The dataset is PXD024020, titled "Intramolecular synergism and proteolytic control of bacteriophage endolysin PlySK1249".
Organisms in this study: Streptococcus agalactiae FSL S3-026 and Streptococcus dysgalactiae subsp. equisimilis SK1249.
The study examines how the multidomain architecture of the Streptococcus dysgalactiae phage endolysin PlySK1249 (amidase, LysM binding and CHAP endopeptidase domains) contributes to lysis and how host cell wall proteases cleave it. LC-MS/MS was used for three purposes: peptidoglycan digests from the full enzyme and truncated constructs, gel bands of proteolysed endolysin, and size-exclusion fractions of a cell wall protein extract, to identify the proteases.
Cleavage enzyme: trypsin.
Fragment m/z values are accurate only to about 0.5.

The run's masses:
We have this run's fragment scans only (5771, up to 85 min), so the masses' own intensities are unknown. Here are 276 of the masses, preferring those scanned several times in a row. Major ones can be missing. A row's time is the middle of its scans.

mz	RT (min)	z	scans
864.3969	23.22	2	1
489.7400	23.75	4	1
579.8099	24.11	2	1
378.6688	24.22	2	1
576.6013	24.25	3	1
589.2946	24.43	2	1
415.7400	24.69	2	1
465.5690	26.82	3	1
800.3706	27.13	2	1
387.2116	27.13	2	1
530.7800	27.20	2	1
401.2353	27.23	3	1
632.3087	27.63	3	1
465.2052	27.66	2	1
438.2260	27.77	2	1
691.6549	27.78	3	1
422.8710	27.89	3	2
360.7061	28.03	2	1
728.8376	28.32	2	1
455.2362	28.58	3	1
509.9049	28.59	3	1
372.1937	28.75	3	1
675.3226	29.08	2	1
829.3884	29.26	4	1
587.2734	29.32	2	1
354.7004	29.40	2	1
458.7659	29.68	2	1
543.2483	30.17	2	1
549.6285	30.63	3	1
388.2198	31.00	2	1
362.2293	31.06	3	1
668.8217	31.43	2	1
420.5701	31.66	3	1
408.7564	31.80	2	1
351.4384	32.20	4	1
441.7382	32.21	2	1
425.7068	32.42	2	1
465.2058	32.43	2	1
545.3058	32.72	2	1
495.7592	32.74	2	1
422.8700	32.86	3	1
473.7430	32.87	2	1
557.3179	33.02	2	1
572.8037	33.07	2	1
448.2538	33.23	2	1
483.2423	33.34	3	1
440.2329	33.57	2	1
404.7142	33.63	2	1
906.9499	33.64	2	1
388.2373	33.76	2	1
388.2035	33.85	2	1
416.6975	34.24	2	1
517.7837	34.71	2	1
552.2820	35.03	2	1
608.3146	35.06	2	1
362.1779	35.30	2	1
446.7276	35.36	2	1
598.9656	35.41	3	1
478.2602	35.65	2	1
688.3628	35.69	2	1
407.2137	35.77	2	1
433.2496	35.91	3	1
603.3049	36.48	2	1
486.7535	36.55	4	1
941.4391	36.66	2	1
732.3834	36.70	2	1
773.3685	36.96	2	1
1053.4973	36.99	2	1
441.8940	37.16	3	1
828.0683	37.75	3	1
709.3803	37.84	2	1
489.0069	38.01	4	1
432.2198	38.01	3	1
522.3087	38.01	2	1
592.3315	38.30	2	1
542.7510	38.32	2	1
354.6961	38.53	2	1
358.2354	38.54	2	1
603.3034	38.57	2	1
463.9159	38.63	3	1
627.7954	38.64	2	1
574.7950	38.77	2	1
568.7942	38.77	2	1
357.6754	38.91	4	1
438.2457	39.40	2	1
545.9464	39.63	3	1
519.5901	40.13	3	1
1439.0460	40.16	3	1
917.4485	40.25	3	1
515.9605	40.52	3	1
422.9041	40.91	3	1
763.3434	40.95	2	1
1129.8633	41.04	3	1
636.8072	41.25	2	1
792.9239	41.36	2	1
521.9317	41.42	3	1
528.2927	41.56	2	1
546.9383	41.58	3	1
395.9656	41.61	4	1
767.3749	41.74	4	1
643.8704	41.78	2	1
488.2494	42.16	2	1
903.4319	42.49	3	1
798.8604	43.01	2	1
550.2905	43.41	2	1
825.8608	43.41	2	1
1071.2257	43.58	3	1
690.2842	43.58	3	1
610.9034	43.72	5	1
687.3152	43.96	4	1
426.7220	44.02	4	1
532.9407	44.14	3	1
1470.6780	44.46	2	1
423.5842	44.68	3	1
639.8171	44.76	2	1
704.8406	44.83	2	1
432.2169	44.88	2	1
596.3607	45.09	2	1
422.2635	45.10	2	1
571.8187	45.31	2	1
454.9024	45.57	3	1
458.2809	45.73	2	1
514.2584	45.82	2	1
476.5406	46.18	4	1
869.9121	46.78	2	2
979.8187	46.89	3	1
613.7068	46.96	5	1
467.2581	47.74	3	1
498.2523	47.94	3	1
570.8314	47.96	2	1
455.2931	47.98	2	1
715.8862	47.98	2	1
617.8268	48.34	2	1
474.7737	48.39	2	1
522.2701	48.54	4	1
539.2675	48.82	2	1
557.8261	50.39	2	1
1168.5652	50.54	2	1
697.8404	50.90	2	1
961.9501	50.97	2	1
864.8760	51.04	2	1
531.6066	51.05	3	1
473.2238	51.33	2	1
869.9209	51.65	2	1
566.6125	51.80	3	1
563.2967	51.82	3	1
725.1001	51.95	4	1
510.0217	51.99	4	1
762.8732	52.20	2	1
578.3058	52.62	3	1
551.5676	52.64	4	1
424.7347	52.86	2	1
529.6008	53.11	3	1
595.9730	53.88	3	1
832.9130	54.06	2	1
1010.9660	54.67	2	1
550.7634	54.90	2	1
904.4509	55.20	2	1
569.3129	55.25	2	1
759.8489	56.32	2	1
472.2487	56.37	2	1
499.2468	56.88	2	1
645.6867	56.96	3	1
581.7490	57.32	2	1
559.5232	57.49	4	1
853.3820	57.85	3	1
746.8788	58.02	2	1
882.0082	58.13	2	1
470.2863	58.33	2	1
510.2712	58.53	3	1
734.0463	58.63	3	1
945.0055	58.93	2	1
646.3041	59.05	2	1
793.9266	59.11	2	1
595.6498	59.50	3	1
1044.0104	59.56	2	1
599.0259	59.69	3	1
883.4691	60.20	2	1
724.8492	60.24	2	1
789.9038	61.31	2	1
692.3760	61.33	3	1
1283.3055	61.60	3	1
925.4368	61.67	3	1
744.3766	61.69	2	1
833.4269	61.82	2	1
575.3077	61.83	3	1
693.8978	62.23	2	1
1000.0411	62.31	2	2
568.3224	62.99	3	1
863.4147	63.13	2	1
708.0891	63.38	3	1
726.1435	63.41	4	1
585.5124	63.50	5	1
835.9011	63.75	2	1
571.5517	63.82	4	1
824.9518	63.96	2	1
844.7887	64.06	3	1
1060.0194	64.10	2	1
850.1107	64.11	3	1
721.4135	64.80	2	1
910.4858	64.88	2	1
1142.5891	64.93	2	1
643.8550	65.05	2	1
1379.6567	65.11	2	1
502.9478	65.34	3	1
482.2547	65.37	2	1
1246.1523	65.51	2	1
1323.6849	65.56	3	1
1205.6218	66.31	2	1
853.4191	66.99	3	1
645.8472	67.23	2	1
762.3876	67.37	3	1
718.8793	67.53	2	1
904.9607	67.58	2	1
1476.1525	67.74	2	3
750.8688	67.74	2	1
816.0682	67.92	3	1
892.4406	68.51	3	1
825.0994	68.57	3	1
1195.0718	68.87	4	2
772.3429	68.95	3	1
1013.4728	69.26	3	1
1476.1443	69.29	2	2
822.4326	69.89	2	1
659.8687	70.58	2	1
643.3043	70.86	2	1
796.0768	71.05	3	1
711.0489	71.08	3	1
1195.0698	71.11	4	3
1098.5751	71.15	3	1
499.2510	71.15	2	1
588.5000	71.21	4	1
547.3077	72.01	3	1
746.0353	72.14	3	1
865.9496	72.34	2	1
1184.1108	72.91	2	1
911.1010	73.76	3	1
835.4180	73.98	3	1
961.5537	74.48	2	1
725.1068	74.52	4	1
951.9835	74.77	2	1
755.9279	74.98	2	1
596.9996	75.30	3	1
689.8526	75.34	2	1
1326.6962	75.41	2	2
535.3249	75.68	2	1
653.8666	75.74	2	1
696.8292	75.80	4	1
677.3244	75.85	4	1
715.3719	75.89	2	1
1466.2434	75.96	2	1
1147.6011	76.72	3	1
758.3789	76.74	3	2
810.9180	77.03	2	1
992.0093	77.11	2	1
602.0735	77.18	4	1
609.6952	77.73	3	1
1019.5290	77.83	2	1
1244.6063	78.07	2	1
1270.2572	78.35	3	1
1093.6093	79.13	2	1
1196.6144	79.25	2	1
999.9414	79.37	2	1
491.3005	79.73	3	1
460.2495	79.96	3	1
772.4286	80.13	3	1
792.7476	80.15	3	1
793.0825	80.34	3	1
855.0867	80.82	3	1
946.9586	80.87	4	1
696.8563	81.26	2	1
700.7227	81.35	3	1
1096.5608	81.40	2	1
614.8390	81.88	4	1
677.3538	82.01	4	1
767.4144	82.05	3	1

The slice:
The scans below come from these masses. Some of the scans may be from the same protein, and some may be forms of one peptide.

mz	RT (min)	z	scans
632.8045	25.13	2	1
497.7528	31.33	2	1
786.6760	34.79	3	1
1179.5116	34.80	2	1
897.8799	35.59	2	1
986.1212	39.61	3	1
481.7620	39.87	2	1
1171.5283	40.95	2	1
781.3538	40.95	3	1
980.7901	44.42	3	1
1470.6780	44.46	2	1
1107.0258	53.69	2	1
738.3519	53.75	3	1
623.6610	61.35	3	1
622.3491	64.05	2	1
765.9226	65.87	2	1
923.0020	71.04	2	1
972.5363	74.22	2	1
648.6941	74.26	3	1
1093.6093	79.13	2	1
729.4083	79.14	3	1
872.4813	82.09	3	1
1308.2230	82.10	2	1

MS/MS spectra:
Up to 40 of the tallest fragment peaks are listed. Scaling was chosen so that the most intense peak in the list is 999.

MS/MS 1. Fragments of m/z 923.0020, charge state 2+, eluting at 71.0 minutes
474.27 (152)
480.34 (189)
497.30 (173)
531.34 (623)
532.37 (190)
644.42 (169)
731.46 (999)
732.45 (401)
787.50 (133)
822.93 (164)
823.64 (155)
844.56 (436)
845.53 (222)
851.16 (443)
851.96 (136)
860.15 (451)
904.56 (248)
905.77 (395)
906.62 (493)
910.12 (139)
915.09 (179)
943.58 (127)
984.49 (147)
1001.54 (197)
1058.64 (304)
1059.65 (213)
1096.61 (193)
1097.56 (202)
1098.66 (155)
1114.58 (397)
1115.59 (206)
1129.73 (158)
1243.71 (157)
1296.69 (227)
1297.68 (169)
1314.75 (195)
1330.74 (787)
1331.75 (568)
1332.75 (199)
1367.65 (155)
Matched peaks: y4+ (474.27); b5-H2O+ (497.30); y5+ (531.34); y5+ isotope (532.37); y6+ (644.42); y7+ (731.46); y7+ isotope (732.45); b8+ (787.50); y16++ (822.93); y8+ (844.56); y8+ isotope (845.53); y9+ (943.58); b10-NH3+ (984.49); b10+ (1001.54); y10+ (1058.64); y10+ isotope (1059.65); b11-H2O+ (1096.61); b11-NH3+ (1097.56); b11-NH3+ isotope (1098.66); b11+ (1114.58); b11+ isotope (1115.59); y11+ (1129.73); y12+ (1243.71); b13-H2O+ (1296.69); b13+ (1314.75); y13+ (1330.74); y13+ isotope (1331.75)
Likeliest peptide: SLNSISNADVISIGDVLK
Reliability: high
Source protein: Aggregation promoting factor (cwlS, A0A0H1MGJ8)

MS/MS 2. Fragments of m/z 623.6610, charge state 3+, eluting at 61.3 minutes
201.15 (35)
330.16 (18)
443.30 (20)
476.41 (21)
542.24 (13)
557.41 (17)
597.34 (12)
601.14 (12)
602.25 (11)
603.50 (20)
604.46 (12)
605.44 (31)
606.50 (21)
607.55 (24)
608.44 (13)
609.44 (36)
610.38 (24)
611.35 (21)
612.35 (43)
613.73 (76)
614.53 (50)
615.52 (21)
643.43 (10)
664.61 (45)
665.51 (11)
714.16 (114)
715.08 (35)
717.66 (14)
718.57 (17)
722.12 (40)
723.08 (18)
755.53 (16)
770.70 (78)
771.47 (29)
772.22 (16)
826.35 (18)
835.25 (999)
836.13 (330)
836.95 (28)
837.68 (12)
Matched peaks: b2+ (201.15); b4+ (443.30); y10++ (613.73); y11++ (664.61); y12++ (714.16); y13++ (770.70); y14++ (835.25)
Likeliest peptide: TVEIVTFQGDFEDLKK
Reliability: fairly high
Source protein: Death-on-curing protein (NCTC8181_00839, A0A0H1UZ03)

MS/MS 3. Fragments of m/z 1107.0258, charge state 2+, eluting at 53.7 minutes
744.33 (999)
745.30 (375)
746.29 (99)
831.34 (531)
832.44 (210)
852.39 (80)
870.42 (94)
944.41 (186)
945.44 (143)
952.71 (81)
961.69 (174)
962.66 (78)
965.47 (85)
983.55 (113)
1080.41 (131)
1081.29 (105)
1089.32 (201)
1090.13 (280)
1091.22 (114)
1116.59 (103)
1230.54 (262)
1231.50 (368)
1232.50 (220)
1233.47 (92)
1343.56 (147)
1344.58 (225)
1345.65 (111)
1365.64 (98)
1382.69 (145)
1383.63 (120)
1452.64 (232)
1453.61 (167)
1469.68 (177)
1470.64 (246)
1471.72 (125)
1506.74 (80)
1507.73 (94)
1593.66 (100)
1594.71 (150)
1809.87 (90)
Matched peaks: y6+ (744.33); y6+ isotope (745.30); y7+ (831.34); y7+ isotope (832.44); b7-H2O+ (852.39); b7+ (870.42); y8+ (944.41); y8+ isotope (945.44); y17++ (961.69); b8-H2O+ (965.47); b8+ (983.55); b9-NH3+ (1080.41); b9-NH3+ isotope (1081.29); y10+ (1116.59); y11+ (1230.54); y12+ (1343.56); b12-NH3+ (1365.64); b12+ (1382.69); b12+ isotope (1383.63); b13-NH3+ (1452.64); b13-NH3+ isotope (1453.61); b13+ (1469.68); y13+ (1506.74); y13+ isotope (1507.73); y14+ (1593.66); b16+ (1809.87)
Likeliest peptide: YQLSQSYLNGDLSPENQEK
Reliability: high
Source protein: Aggregation promoting factor (cwlS, A0A0H1MGJ8)

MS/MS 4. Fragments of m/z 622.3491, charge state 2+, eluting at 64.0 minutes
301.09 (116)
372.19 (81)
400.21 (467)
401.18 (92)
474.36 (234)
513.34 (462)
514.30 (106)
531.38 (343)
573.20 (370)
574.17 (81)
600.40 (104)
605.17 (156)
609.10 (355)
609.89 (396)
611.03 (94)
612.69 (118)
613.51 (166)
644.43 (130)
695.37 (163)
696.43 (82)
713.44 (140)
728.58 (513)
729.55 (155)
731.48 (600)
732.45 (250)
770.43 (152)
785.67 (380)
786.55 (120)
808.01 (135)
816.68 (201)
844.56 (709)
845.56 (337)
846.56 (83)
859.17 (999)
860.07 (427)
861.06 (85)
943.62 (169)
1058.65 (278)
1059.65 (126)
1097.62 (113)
Compared with scan 1, this peptide measures about 601.31 Da lighter. Recurring here: scan 1's y4+, y5+, y6+, y7+, y8+, y9+ and y10+. Moved by the same mass: that scan's b10+ to 400.21 (b4+ here), b11+ to 513.34 (b5+ here), b13+ to 713.44 (b7+ here).
Matched peaks: b3+ (301.09); a4+ (372.19); b4+ (400.21); b4+ isotope (401.18); y4+ (474.36); b5+ (513.34); y5+ (531.38); b6+ (600.40); parent-H2O++ (613.51); y6+ (644.43); b7-H2O+ (695.37); b7+ (713.44); y7+ (731.48); y7+ isotope (732.45); b8+ (770.43); y8+ (844.56); y8+ isotope (845.56); y9+ (943.62); y10+ (1058.65); y10+ isotope (1059.65); b11+ (1097.62)
Likeliest peptide: NADVISIGDVLK
Reliability: high
Source protein: Aggregation promoting factor (cwlS, A0A0H1MGJ8)

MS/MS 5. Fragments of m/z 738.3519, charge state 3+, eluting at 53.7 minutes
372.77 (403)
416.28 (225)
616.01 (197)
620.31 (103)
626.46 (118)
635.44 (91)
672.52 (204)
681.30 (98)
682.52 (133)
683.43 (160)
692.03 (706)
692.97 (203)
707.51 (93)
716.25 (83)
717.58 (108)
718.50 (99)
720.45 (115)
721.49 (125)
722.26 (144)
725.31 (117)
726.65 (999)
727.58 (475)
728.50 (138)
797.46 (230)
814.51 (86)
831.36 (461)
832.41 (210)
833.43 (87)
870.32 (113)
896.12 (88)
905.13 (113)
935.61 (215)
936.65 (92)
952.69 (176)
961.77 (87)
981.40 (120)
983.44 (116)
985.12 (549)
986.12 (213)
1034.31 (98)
The same neutral mass as scan 3, in a different charge state and at about the same time. The peaks in common include that scan's b7+, b8+, y7+ and y17++.
Matched peaks: y6++ (372.77); y7++ (416.28); y11++ (616.01); b5+ (620.31); b11-H2O++ (626.46); b11++ (635.44); y12++ (672.52); b12++ (692.03); b6+ (707.51); b13-H2O++ (726.65); y14++ (797.46); y7+ (831.36); y7+ isotope (832.41); b7+ (870.32); y16++ (905.13); y17++ (961.77); b8+ (983.44); b18++ (1034.31)
Likeliest peptide: YQLSQSYLNGDLSPENQEK
Reliability: fairly high
Source protein: Aggregation promoting factor (cwlS, A0A0H1MGJ8)

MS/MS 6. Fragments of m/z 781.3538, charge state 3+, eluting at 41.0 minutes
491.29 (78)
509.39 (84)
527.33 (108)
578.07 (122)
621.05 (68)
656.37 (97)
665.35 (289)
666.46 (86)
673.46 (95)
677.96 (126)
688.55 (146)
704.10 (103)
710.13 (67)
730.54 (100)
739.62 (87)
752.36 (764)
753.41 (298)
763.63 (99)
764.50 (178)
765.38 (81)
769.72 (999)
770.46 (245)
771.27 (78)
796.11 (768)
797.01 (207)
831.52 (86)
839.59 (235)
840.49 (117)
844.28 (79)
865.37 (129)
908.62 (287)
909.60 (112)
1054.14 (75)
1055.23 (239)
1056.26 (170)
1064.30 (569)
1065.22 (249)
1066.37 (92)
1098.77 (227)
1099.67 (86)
Matched peaks: y5+ (491.29); b5-H2O+ (509.39); b5+ (527.33); y13++ (621.05); b6+ (656.37); y7+ (665.35); y7+ isotope (666.46); b13-H2O++ (673.46); y14++ (677.96); b14-H2O++ (730.54); b14++ (739.62); y8+ (752.36); b7+ (770.46); b7+ isotope (771.27); b15++ (796.11); b16++ (839.59); y17++ (844.28); y9+ (865.37); y18++ (908.62); b21-H2O++ (1054.14); y21++ (1064.30); b22++ (1098.77)
Likeliest peptide: SQPTIENSMNSSSNLSSSDSAAK
Reliability: high
Source protein: Aggregation promoting factor (cwlS, A0A0H1MGJ8)

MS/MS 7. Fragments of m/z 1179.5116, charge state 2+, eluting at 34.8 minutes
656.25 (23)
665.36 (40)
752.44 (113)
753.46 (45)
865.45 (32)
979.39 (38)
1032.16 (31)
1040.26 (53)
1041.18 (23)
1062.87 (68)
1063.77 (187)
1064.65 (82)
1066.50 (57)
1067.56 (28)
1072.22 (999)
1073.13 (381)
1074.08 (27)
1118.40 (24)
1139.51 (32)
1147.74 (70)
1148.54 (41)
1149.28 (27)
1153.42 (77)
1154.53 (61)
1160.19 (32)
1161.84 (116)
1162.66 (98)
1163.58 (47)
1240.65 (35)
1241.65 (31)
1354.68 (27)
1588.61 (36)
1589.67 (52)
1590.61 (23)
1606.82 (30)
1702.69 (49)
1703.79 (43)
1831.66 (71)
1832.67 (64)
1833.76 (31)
Compared with scan 6, this peptide measures about 15.97 Da heavier. Recurring here: that scan's b6+, y7+ and y9+. Moved by the same mass, divided by the ion's charge: scan 6's y21++ to 1072.22.
Matched peaks: b6+ (656.25); y7+ (665.36); y8+ or b7-H2O+ (752.44); y9+ (865.45); y10+ (979.39); y11+ (1066.50); y11+ isotope (1067.56); y21++ (1072.22); b10+ (1118.40); y12+ (1153.42); y12+ isotope (1154.53); y13+ (1240.65); y13+ isotope (1241.65); y14+ (1354.68); b15-NH3+ (1589.67); b15-NH3+ isotope (1590.61); b15+ (1606.82); y17+ (1702.69); y17+ isotope (1703.79); y18+ (1831.66); y18+ isotope (1832.67)
Likeliest peptide: SQPTIENSM[Oxidation]NSSSNLSSSDSAAK
Reliability: fairly high
Source protein: Aggregation promoting factor (cwlS, A0A0H1MGJ8)

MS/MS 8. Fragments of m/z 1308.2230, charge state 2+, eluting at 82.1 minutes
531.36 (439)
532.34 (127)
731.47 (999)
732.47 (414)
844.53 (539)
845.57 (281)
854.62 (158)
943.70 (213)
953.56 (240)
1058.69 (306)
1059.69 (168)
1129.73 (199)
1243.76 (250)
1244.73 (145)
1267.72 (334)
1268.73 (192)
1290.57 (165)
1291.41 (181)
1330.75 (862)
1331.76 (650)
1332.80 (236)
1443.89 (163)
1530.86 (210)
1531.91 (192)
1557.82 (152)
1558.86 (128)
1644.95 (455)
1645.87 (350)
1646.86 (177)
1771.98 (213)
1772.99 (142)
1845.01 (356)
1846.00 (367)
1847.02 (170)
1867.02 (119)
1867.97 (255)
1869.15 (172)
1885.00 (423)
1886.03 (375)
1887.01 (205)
Against scan 1, the neutral mass is about 770.44 Da heavier. Shared peaks include that scan's y5+, y7+, y8+, y9+, y10+, y11+, y12+ and y13+. Moved by the same mass: scan 1's b8+ to 1557.82 (b15+ here), b10+ to 1771.98 (b17+ here), b11+ to 1885.00 (b18+ here).
Matched peaks: y5+ (531.36); y5+ isotope (532.34); y7+ (731.47); y7+ isotope (732.47); y8+ (844.53); y8+ isotope (845.57); y9+ (943.70); b9-H2O+ (953.56); y10+ (1058.69); y10+ isotope (1059.69); y11+ (1129.73); y12+ (1243.76); y12+ isotope (1244.73); b12-H2O+ (1267.72); y13+ (1330.75); y13+ isotope (1331.76); y14+ (1443.89); y15+ (1530.86); y15+ isotope (1531.91); b15+ (1557.82); b15+ isotope (1558.86); y16+ (1644.95); y16+ isotope (1645.87); b17+ (1771.98); b17+ isotope (1772.99); y18+ (1845.01); y18+ isotope (1846.00); b18-H2O+ (1867.02); b18-NH3+ (1867.97); b18-NH3+ isotope (1869.15); b18+ (1885.00); b18+ isotope (1886.03)
Likeliest peptide: TTVQELVSLNSISNADVISIGDVLK
Reliability: fairly high
Source protein: Aggregation promoting factor (cwlS, A0A0H1MGJ8)

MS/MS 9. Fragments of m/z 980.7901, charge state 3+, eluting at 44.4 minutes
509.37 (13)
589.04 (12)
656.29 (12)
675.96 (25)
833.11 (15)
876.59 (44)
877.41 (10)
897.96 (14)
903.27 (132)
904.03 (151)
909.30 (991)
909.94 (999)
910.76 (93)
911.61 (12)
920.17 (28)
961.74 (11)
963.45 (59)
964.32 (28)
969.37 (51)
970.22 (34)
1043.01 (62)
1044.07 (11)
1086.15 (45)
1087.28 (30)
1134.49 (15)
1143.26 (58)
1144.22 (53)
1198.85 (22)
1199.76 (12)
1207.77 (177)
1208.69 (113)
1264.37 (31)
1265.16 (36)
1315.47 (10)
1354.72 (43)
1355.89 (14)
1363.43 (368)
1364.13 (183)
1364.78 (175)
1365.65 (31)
Compared with scan 6, the neutral mass is about 598.31 Da heavier. Moved by the same mass, divided by the ion's charge: that scan's y13++ to 920.17 (y18++ here), y17++ to 1143.26 (y22++ here), y18++ to 1207.77 (y23++ here).
Matched peaks: y13++ (675.96); y17++ (876.59); y26-H2O+++ (903.27); y26+++ (909.30); y18++ (920.17); y21++ (1086.15); y22++ (1143.26); y23++ (1207.77); y24++ (1264.37); y26++ or b13+ (1363.43)
Likeliest peptide: SQPTIENSMNSSSNLSSSDSAAKEEIAR
Reliability: fairly high
Source protein: Aggregation promoting factor (cwlS, A0A0H1MGJ8)

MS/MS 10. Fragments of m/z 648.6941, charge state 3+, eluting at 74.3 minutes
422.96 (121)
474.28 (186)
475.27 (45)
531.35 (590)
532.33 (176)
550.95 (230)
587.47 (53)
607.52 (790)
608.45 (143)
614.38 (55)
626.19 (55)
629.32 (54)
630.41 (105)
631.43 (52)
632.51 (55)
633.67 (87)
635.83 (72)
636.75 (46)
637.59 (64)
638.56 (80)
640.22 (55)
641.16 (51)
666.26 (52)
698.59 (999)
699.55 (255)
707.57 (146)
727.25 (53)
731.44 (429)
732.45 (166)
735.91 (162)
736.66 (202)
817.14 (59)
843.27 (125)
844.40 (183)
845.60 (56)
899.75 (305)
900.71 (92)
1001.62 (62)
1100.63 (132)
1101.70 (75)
Compared with scan 1, this peptide measures about 99.07 Da heavier. Recurring here: that scan's y4+, y5+, y7+ and y8+. Shifted by that mass: scan 1's b10+ to 1100.63 (b11+ here).
Matched peaks: y8++ (422.96); y4+ (474.28); y4+ isotope (475.27); y5+ (531.35); y5+ isotope (532.33); b11++ (550.95); b12++ (607.52); b6+ (614.38); b14-H2O++ (698.59); b14++ (707.57); y7+ (731.44); y7+ isotope (732.45); b15++ (735.91); b17++ (843.27); y8+ (844.40); b18++ (899.75); b10+ (1001.62); b11+ (1100.63); b11+ isotope (1101.70)
Likeliest peptide: VSLNSISNADVISIGDVLK
Reliability: fairly high
Source protein: Aggregation promoting factor (cwlS, A0A0H1MGJ8)

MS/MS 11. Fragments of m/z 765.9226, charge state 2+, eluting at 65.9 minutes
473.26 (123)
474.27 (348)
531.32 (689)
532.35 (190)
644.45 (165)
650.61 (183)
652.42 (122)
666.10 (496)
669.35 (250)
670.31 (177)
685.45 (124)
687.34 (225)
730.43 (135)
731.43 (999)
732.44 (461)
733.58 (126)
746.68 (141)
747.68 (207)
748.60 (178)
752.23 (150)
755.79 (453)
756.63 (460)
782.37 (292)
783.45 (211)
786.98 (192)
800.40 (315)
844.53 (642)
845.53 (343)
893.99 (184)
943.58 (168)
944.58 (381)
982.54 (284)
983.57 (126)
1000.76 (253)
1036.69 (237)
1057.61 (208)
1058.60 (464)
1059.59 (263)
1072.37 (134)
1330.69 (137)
Relative to scan 4, the neutral mass is about 287.15 Da heavier. Recurring here: scan 4's y4+, y5+, y6+, y7+, y8+, y9+ and y10+. Moved by the same mass: that scan's b4+ to 687.34 (b7+ here), b5+ to 800.40 (b8+ here), b8+ to 1057.61 (b11+ here).
Matched peaks: b5+ (473.26); y4+ (474.27); y5+ (531.32); y5+ isotope (532.35); y6+ (644.45); y13++ (666.10); b7-H2O+ (669.35); b7+ (687.34); y7+ (731.43); y7+ isotope (732.44); parent-H2O++ (756.63); b8-H2O+ (782.37); b8+ (800.40); y8+ (844.53); y8+ isotope (845.53); y9+ (943.58); b10-H2O+ (982.54); b10-H2O+ isotope (983.57); b11+ (1057.61); y10+ (1058.60); y10+ isotope (1059.59); y13+ (1330.69)
Likeliest peptide: SISNADVISIGDVLK
Reliability: high
Source protein: Aggregation promoting factor (cwlS, A0A0H1MGJ8)

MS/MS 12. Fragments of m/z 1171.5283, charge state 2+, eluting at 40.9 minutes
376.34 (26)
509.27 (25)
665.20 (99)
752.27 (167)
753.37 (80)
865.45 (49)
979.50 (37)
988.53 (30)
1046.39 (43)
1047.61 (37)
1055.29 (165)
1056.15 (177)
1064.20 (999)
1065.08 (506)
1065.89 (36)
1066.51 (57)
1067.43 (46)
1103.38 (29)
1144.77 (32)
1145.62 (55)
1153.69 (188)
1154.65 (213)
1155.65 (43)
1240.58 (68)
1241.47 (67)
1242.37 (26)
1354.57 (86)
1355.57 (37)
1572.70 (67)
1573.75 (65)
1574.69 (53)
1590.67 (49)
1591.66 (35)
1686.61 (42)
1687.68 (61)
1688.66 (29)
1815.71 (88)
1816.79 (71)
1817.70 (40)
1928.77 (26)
The same neutral mass as scan 6, at another charge and at about the same time. Shared peaks include scan 6's y7+, y9+ and y21++.
Matched peaks: y4+ (376.34); b5-H2O+ (509.27); y7+ (665.20); y8+ or b7-H2O+ (752.27); y9+ (865.45); y10+ (979.50); b9+ (988.53); y21-H2O++ (1055.29); y21++ (1064.20); y11+ (1066.51); y11+ isotope (1067.43); y12+ (1153.69); y13+ (1240.58); y14+ (1354.57); y14+ isotope (1355.57); b15+ (1590.67); b15+ isotope (1591.66); y17+ (1686.61); y18+ (1815.71); y18+ isotope (1816.79); y19+ (1928.77)
Likeliest peptide: SQPTIENSMNSSSNLSSSDSAAK
Reliability: high
Source protein: Aggregation promoting factor (cwlS, A0A0H1MGJ8)

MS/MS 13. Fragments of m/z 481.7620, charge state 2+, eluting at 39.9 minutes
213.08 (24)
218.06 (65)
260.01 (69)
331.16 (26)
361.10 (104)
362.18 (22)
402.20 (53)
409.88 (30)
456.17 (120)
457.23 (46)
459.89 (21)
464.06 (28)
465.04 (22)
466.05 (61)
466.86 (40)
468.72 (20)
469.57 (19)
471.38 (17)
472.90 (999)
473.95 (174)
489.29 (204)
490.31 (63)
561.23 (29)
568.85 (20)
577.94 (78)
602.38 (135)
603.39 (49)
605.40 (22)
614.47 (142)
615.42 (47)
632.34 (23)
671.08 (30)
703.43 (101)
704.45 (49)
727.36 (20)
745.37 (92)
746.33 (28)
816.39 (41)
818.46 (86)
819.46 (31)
Matched peaks: y2+ (218.06); b3+ (260.01); y3+ (331.16); b4+ (361.10); b4+ isotope (362.18); y4+ (402.20); y8++ (409.88); b5-H2O+ (456.17); b5-H2O+ isotope (457.23); y5-H2O+ (471.38); parent-H2O++ (472.90); y5+ (489.29); y5+ isotope (490.31); b6+ (561.23); y6+ (602.38); y6+ isotope (603.39); b7+ (632.34); y7+ (703.43); y7+ isotope (704.45); b8-H2O+ (727.36); b8+ (745.37); b8+ isotope (746.33); b9+ (816.39); y8+ (818.46); y8+ isotope (819.46)
Likeliest peptide: SGDTLSAIAK
Reliability: high
Source protein: Aggregation promoting factor (cwlS, A0A0H1MGJ8)

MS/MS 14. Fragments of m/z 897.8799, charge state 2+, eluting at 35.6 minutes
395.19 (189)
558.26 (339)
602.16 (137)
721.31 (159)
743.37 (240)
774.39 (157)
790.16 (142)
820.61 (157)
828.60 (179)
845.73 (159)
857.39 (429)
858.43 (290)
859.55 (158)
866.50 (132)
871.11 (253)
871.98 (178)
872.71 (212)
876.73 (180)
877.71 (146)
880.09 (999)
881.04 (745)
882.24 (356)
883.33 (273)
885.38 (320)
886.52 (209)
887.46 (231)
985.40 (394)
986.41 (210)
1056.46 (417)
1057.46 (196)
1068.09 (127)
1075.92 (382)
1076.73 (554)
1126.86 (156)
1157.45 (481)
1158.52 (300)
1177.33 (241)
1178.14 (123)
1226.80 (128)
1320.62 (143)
Matched peaks: y3+ (395.19); y4+ (558.26); b7-H2O+ (721.31); y6+ (743.37); y14++ (790.16); y7+ (857.39); y7+ isotope (858.43); y8+ (985.40); y8+ isotope (986.41); y9+ (1056.46); y9+ isotope (1057.46); y10+ (1157.45); y10+ isotope (1158.52); y11+ (1320.62)
Likeliest peptide: ESNGSYTAQNGQYYGR
Reliability: fairly high
Source protein: Aggregation promoting factor (cwlS, A0A0H1MGJ8)

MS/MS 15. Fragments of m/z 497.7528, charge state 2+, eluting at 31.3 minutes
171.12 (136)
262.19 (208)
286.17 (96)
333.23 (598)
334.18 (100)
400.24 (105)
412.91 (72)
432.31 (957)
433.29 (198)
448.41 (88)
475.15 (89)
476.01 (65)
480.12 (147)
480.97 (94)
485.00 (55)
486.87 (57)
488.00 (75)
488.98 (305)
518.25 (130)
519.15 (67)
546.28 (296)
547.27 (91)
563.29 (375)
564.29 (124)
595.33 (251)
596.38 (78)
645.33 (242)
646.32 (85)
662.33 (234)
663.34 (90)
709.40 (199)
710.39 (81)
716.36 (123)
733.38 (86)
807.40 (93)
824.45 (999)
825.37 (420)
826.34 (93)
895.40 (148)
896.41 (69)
Matched peaks: b2+ (171.12); y2+ (262.19); b3+ (286.17); y3+ (333.23); b4+ (400.24); y7++ (412.91); y4+ (432.31); y4+ isotope (433.29); y8++ (448.41); parent-H2O++ (488.98); b5-NH3+ (546.28); b5-NH3+ isotope (547.27); b5+ (563.29); b5+ isotope (564.29); y5+ (595.33); y5+ isotope (596.38); b6-NH3+ (645.33); b6-NH3+ isotope (646.32); b6+ (662.33); b6+ isotope (663.34); y6+ (709.40); y6+ isotope (710.39); b7-NH3+ (716.36); b7+ (733.38); y7-NH3+ (807.40); y7+ (824.45); y7+ isotope (825.37); y8+ (895.40); y8+ isotope (896.41)
Likeliest peptide: VADNYVASR
Reliability: high
Source protein: Aggregation promoting factor (cwlS, A0A0H1MGJ8)

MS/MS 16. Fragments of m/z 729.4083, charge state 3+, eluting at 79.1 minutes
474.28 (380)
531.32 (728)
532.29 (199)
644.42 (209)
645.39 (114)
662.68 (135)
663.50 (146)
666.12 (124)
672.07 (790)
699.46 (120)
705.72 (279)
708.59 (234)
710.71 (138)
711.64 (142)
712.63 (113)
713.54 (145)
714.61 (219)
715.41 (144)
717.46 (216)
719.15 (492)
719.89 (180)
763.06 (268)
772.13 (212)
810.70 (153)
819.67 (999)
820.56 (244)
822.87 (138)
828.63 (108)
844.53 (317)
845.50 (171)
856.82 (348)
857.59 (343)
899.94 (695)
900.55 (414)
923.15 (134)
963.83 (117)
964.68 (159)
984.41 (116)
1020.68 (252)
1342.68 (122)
Compared with scan 10, the neutral mass is about 242.14 Da heavier. Shared peaks include scan 10's y4+, y5+ and y8+. Shifted by that mass, divided by the ion's charge: scan 10's b11+ to 1342.68 (b13+ here), b11++ to 672.07 (b13++ here), b14++ to 828.63 (b16++ here), b15++ to 856.82 (b17++ here).
Matched peaks: y4+ (474.28); y5+ (531.32); y5+ isotope (532.29); y6+ (644.42); y6+ isotope (645.39); y13++ (666.12); b13++ (672.07); y14-H2O++ or y7-H2O+ (713.54); b15-H2O++ (763.06); b15++ (772.13); b16-H2O++ (819.67); y16++ (822.87); b16++ (828.63); y8+ (844.53); y8+ isotope (845.50); b17++ (856.82); y18++ (923.15); b13+ (1342.68)
Likeliest peptide: ELVSLNSISNADVISIGDVLK
Reliability: fairly high
Source protein: Aggregation promoting factor (cwlS, A0A0H1MGJ8)

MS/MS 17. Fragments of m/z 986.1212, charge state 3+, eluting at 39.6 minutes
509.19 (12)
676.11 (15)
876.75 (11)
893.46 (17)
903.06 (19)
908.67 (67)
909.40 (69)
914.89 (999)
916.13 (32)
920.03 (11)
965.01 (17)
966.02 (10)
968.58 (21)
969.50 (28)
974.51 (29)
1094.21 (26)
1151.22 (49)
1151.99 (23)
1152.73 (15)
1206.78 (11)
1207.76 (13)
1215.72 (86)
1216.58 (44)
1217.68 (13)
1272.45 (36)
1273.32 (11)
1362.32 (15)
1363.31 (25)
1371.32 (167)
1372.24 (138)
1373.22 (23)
Compared with scan 9, the neutral mass is about 15.99 Da heavier. Shifted by that mass, divided by the ion's charge: scan 9's y21++ to 1094.21, y22++ to 1151.22, y23++ to 1215.72, y24++ to 1272.45, y26+++ to 914.89.
Matched peaks: y26+++ (914.89); y9+ (974.51); y21++ (1094.21); y22++ (1151.22); y23++ (1215.72); y24++ (1272.45); y26++ (1371.32)
Likeliest peptide: SQPTIENSM[Oxidation]NSSSNLSSSDSAAKEEIAR
Reliability: fairly high
Source protein: Aggregation promoting factor (cwlS, A0A0H1MGJ8)

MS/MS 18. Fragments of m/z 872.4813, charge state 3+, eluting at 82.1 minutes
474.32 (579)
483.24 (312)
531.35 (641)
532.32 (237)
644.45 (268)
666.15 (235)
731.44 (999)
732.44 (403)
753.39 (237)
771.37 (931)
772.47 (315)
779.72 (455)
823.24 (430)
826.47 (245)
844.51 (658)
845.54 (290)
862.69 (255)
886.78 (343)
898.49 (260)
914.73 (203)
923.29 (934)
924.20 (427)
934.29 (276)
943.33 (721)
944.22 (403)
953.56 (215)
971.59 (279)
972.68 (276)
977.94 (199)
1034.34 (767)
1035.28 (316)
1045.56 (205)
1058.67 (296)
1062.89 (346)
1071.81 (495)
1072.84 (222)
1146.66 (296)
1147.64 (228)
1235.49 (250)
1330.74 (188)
The same neutral mass as scan 8, in a different charge state and at about the same time. The peaks in common include that scan's y5+, y7+, y8+, y10+ and y13+.
Matched peaks: y4+ (474.32); y5+ (531.35); y5+ isotope (532.32); y6+ (644.45); y13++ (666.15); y7+ (731.44); y7+ isotope (732.44); b7-H2O+ (753.39); b7+ (771.37); b7+ isotope (772.47); b15++ (779.72); y16++ (823.24); y8-H2O+ (826.47); y8+ (844.51); y8+ isotope (845.54); b17++ (886.78); y18++ (923.29); b18-H2O++ (934.29); b18++ (943.33); b9-H2O+ (953.56); b9+ (971.59); b20-H2O++ (1034.34); y10+ (1058.67); b21++ (1071.81); b24++ (1235.49); y13+ (1330.74)
Likeliest peptide: TTVQELVSLNSISNADVISIGDVLK
Reliability: fairly high
Source protein: Aggregation promoting factor (cwlS, A0A0H1MGJ8)

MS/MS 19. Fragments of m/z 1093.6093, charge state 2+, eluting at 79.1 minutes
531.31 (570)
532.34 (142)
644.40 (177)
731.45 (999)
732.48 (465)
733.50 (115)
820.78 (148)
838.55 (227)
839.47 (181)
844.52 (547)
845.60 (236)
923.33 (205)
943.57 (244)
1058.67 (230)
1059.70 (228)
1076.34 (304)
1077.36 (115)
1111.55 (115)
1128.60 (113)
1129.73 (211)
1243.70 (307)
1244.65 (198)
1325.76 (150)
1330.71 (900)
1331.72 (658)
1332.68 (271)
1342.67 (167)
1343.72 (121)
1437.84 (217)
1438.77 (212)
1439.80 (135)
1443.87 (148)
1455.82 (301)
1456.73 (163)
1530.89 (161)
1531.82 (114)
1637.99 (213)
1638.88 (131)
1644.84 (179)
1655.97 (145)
Same neutral mass as scan 16, in a different charge state and at about the same time. The peaks in common include that scan's b13+, y5+, y6+, y8+ and y18++.
Matched peaks: y5+ (531.31); y5+ isotope (532.34); y6+ (644.40); y7+ (731.45); y7+ isotope (732.48); b8-H2O+ (838.55); y8+ (844.52); y8+ isotope (845.60); y18++ (923.33); b9+ or y9+ (943.57); y10+ (1058.67); b11-NH3+ (1111.55); b11+ (1128.60); y11+ (1129.73); y12+ (1243.70); y12+ isotope (1244.65); b13-NH3+ (1325.76); y13+ (1330.71); y13+ isotope (1331.72); b13+ (1342.67); b13+ isotope (1343.72); b14-H2O+ (1437.84); y14+ (1443.87); b14+ (1455.82); b14+ isotope (1456.73); y15+ (1530.89); y15+ isotope (1531.82); y16+ (1644.84); b16+ (1655.97)
Likeliest peptide: ELVSLNSISNADVISIGDVLK
Reliability: fairly high
Source protein: Aggregation promoting factor (cwlS, A0A0H1MGJ8)

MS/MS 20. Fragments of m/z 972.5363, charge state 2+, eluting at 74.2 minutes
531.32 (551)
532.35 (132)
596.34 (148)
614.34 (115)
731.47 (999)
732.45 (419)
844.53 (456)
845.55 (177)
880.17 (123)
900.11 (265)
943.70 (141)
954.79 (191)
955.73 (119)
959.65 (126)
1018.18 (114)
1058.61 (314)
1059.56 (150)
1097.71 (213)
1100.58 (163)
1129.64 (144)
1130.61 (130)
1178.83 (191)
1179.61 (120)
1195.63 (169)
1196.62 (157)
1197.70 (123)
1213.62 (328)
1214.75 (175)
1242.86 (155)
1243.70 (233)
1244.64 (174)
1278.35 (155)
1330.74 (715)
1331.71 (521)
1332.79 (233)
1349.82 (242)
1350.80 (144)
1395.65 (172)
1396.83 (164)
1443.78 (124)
The same neutral mass as scan 10, at another charge and at about the same time. The peaks in common include that scan's b6+, b11+, y5+, y7+ and y8+.
Matched peaks: y5+ (531.32); y5+ isotope (532.35); b6-H2O+ (596.34); b6+ (614.34); y7+ (731.47); y7+ isotope (732.45); y8+ (844.53); y8+ isotope (845.55); y9+ (943.70); y10+ (1058.61); y10+ isotope (1059.56); b11+ (1100.58); y11+ (1129.64); y11+ isotope (1130.61); b12-H2O+ (1195.63); b12+ (1213.62); b12+ isotope (1214.75); y12+ (1243.70); y12+ isotope (1244.64); y13+ (1330.74); y13+ isotope (1331.71); y14+ (1443.78)
Likeliest peptide: VSLNSISNADVISIGDVLK
Reliability: high
Source protein: Aggregation promoting factor (cwlS, A0A0H1MGJ8)

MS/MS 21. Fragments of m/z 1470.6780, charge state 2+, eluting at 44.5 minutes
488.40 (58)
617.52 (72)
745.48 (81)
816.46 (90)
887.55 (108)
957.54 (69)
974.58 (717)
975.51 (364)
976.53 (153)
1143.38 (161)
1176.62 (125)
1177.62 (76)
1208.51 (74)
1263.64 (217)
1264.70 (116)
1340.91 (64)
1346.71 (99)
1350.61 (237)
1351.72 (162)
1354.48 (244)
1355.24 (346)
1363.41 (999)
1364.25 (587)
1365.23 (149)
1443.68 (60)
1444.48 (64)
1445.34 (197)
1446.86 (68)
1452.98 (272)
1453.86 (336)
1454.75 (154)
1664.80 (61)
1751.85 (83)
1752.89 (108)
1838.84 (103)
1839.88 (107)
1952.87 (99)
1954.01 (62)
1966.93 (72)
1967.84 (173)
Compared with scan 12, the neutral mass is about 598.30 Da heavier. Moved by the same mass: scan 12's y4+ to 974.58 (y9+ here), y7+ to 1263.64 (y12+ here), y11+ to 1664.80 (y16+ here), y12+ to 1751.85 (y17+ here), y13+ to 1838.84 (y18+ here).
Matched peaks: y4+ (488.40); y6+ (745.48); y7+ (816.46); y8+ (887.55); y9-NH3+ (957.54); y9+ (974.58); y9+ isotope (975.51); y22++ (1143.38); y11+ (1176.62); y11+ isotope (1177.62); y12+ (1263.64); y12+ isotope (1264.70); y13+ (1350.61); y13+ isotope (1351.72); y26++ or b13+ (1363.41); y14-NH3+ (1446.86); y16+ (1664.80); y17+ (1751.85); y17+ isotope (1752.89); y18+ (1838.84); y18+ isotope (1839.88); y19+ (1952.87); y19+ isotope (1954.01); b19+ (1966.93)
Likeliest peptide: SQPTIENSMNSSSNLSSSDSAAKEEIAR
Reliability: high
Source protein: Aggregation promoting factor (cwlS, A0A0H1MGJ8)

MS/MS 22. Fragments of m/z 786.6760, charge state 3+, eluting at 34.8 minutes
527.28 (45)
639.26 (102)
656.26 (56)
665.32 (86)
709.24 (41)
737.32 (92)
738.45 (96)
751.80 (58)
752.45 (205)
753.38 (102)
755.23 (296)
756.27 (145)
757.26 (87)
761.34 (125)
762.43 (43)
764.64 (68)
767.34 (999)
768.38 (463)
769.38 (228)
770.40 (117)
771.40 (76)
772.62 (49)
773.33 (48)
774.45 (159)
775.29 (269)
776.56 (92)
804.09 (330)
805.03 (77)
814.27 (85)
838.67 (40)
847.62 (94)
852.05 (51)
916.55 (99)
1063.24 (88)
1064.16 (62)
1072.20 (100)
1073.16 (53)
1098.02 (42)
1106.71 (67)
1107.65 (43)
Same neutral mass as scan 7, in a different charge state and at about the same time. Shared peaks include that scan's b6+, y7+ and y21++.
Matched peaks: b5+ (527.28); b6-NH3+ (639.26); b6+ (656.26); y7+ (665.32); b14-H2O++ (738.45); y8+ (752.45); b15++ (804.09); b16++ (847.62); y17++ (852.05); y18++ (916.55); y21-H2O++ (1063.24); y21++ (1072.20); b22++ (1106.71)
Likeliest peptide: SQPTIENSM[Oxidation]NSSSNLSSSDSAAK
Reliability: fairly high
Source protein: Aggregation promoting factor (cwlS, A0A0H1MGJ8)

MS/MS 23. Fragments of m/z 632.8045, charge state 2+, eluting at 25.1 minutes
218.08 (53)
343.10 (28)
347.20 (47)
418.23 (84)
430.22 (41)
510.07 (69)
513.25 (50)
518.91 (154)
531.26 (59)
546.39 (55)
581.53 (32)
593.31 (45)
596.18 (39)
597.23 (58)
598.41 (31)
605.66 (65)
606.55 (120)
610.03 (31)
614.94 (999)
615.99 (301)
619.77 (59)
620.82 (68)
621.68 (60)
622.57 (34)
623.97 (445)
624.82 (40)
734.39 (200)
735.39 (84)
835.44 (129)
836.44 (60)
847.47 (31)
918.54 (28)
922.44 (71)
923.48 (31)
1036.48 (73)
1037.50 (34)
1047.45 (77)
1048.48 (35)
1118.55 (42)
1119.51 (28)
Matched peaks: y2+ (218.08); b3+ (343.10); y3+ (347.20); y4+ (418.23); b4+ (430.22); b5-H2O+ (513.25); y10++ (518.91); b5+ (531.26); y5+ (546.39); parent-H2O++ (623.97); y7+ (734.39); y7+ isotope (735.39); y8+ (835.44); y8+ isotope (836.44); b8+ (847.47); b9+ (918.54); y9+ (922.44); y9+ isotope (923.48); y10+ (1036.48); y10+ isotope (1037.50); b10+ (1047.45); b10+ isotope (1048.48); b11+ (1118.55); b11+ isotope (1119.51)
Likeliest peptide: LDNSTTSQAEAK
Reliability: high
Source protein: a variant or close relative of Aggregation promoting factor (cwlS, A0A0H1MGJ8)

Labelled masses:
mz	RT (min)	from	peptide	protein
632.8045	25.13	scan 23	LDNSTTSQAEAK	a variant or close relative of cwlS
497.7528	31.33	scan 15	VADNYVASR	cwlS
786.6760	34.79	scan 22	SQPTIENSM[Oxidation]NSSSNLSSSDSAAK	cwlS
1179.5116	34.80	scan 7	SQPTIENSM[Oxidation]NSSSNLSSSDSAAK	cwlS
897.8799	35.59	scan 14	ESNGSYTAQNGQYYGR	cwlS
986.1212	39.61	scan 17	SQPTIENSM[Oxidation]NSSSNLSSSDSAAKEEIAR	cwlS
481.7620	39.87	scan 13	SGDTLSAIAK	cwlS
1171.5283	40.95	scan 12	SQPTIENSMNSSSNLSSSDSAAK	cwlS
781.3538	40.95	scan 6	SQPTIENSMNSSSNLSSSDSAAK	cwlS
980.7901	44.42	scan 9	SQPTIENSMNSSSNLSSSDSAAKEEIAR	cwlS
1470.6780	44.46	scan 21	SQPTIENSMNSSSNLSSSDSAAKEEIAR	cwlS
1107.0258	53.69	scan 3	YQLSQSYLNGDLSPENQEK	cwlS
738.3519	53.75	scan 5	YQLSQSYLNGDLSPENQEK	cwlS
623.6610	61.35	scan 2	TVEIVTFQGDFEDLKK	Death-on-curing protein (A0A0H1UZ03)
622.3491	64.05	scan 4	NADVISIGDVLK	cwlS
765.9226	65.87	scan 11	SISNADVISIGDVLK	cwlS
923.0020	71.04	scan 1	SLNSISNADVISIGDVLK	cwlS
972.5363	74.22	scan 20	VSLNSISNADVISIGDVLK	cwlS
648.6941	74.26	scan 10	VSLNSISNADVISIGDVLK	cwlS
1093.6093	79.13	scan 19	ELVSLNSISNADVISIGDVLK	cwlS
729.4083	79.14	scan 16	ELVSLNSISNADVISIGDVLK	cwlS
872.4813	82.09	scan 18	TTVQELVSLNSISNADVISIGDVLK	cwlS
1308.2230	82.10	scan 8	TTVQELVSLNSISNADVISIGDVLK	cwlS

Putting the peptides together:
- Scans 1, 3, 4, 5, 6, 7, 8, 9, 10, 11, 12, 13, 14, 15, 16, 17, 18, 19, 20, 21, 22 and 23: 13 peptides of Aggregation promoting factor (cwlS, A0A0H1MGJ8) or of its close relatives.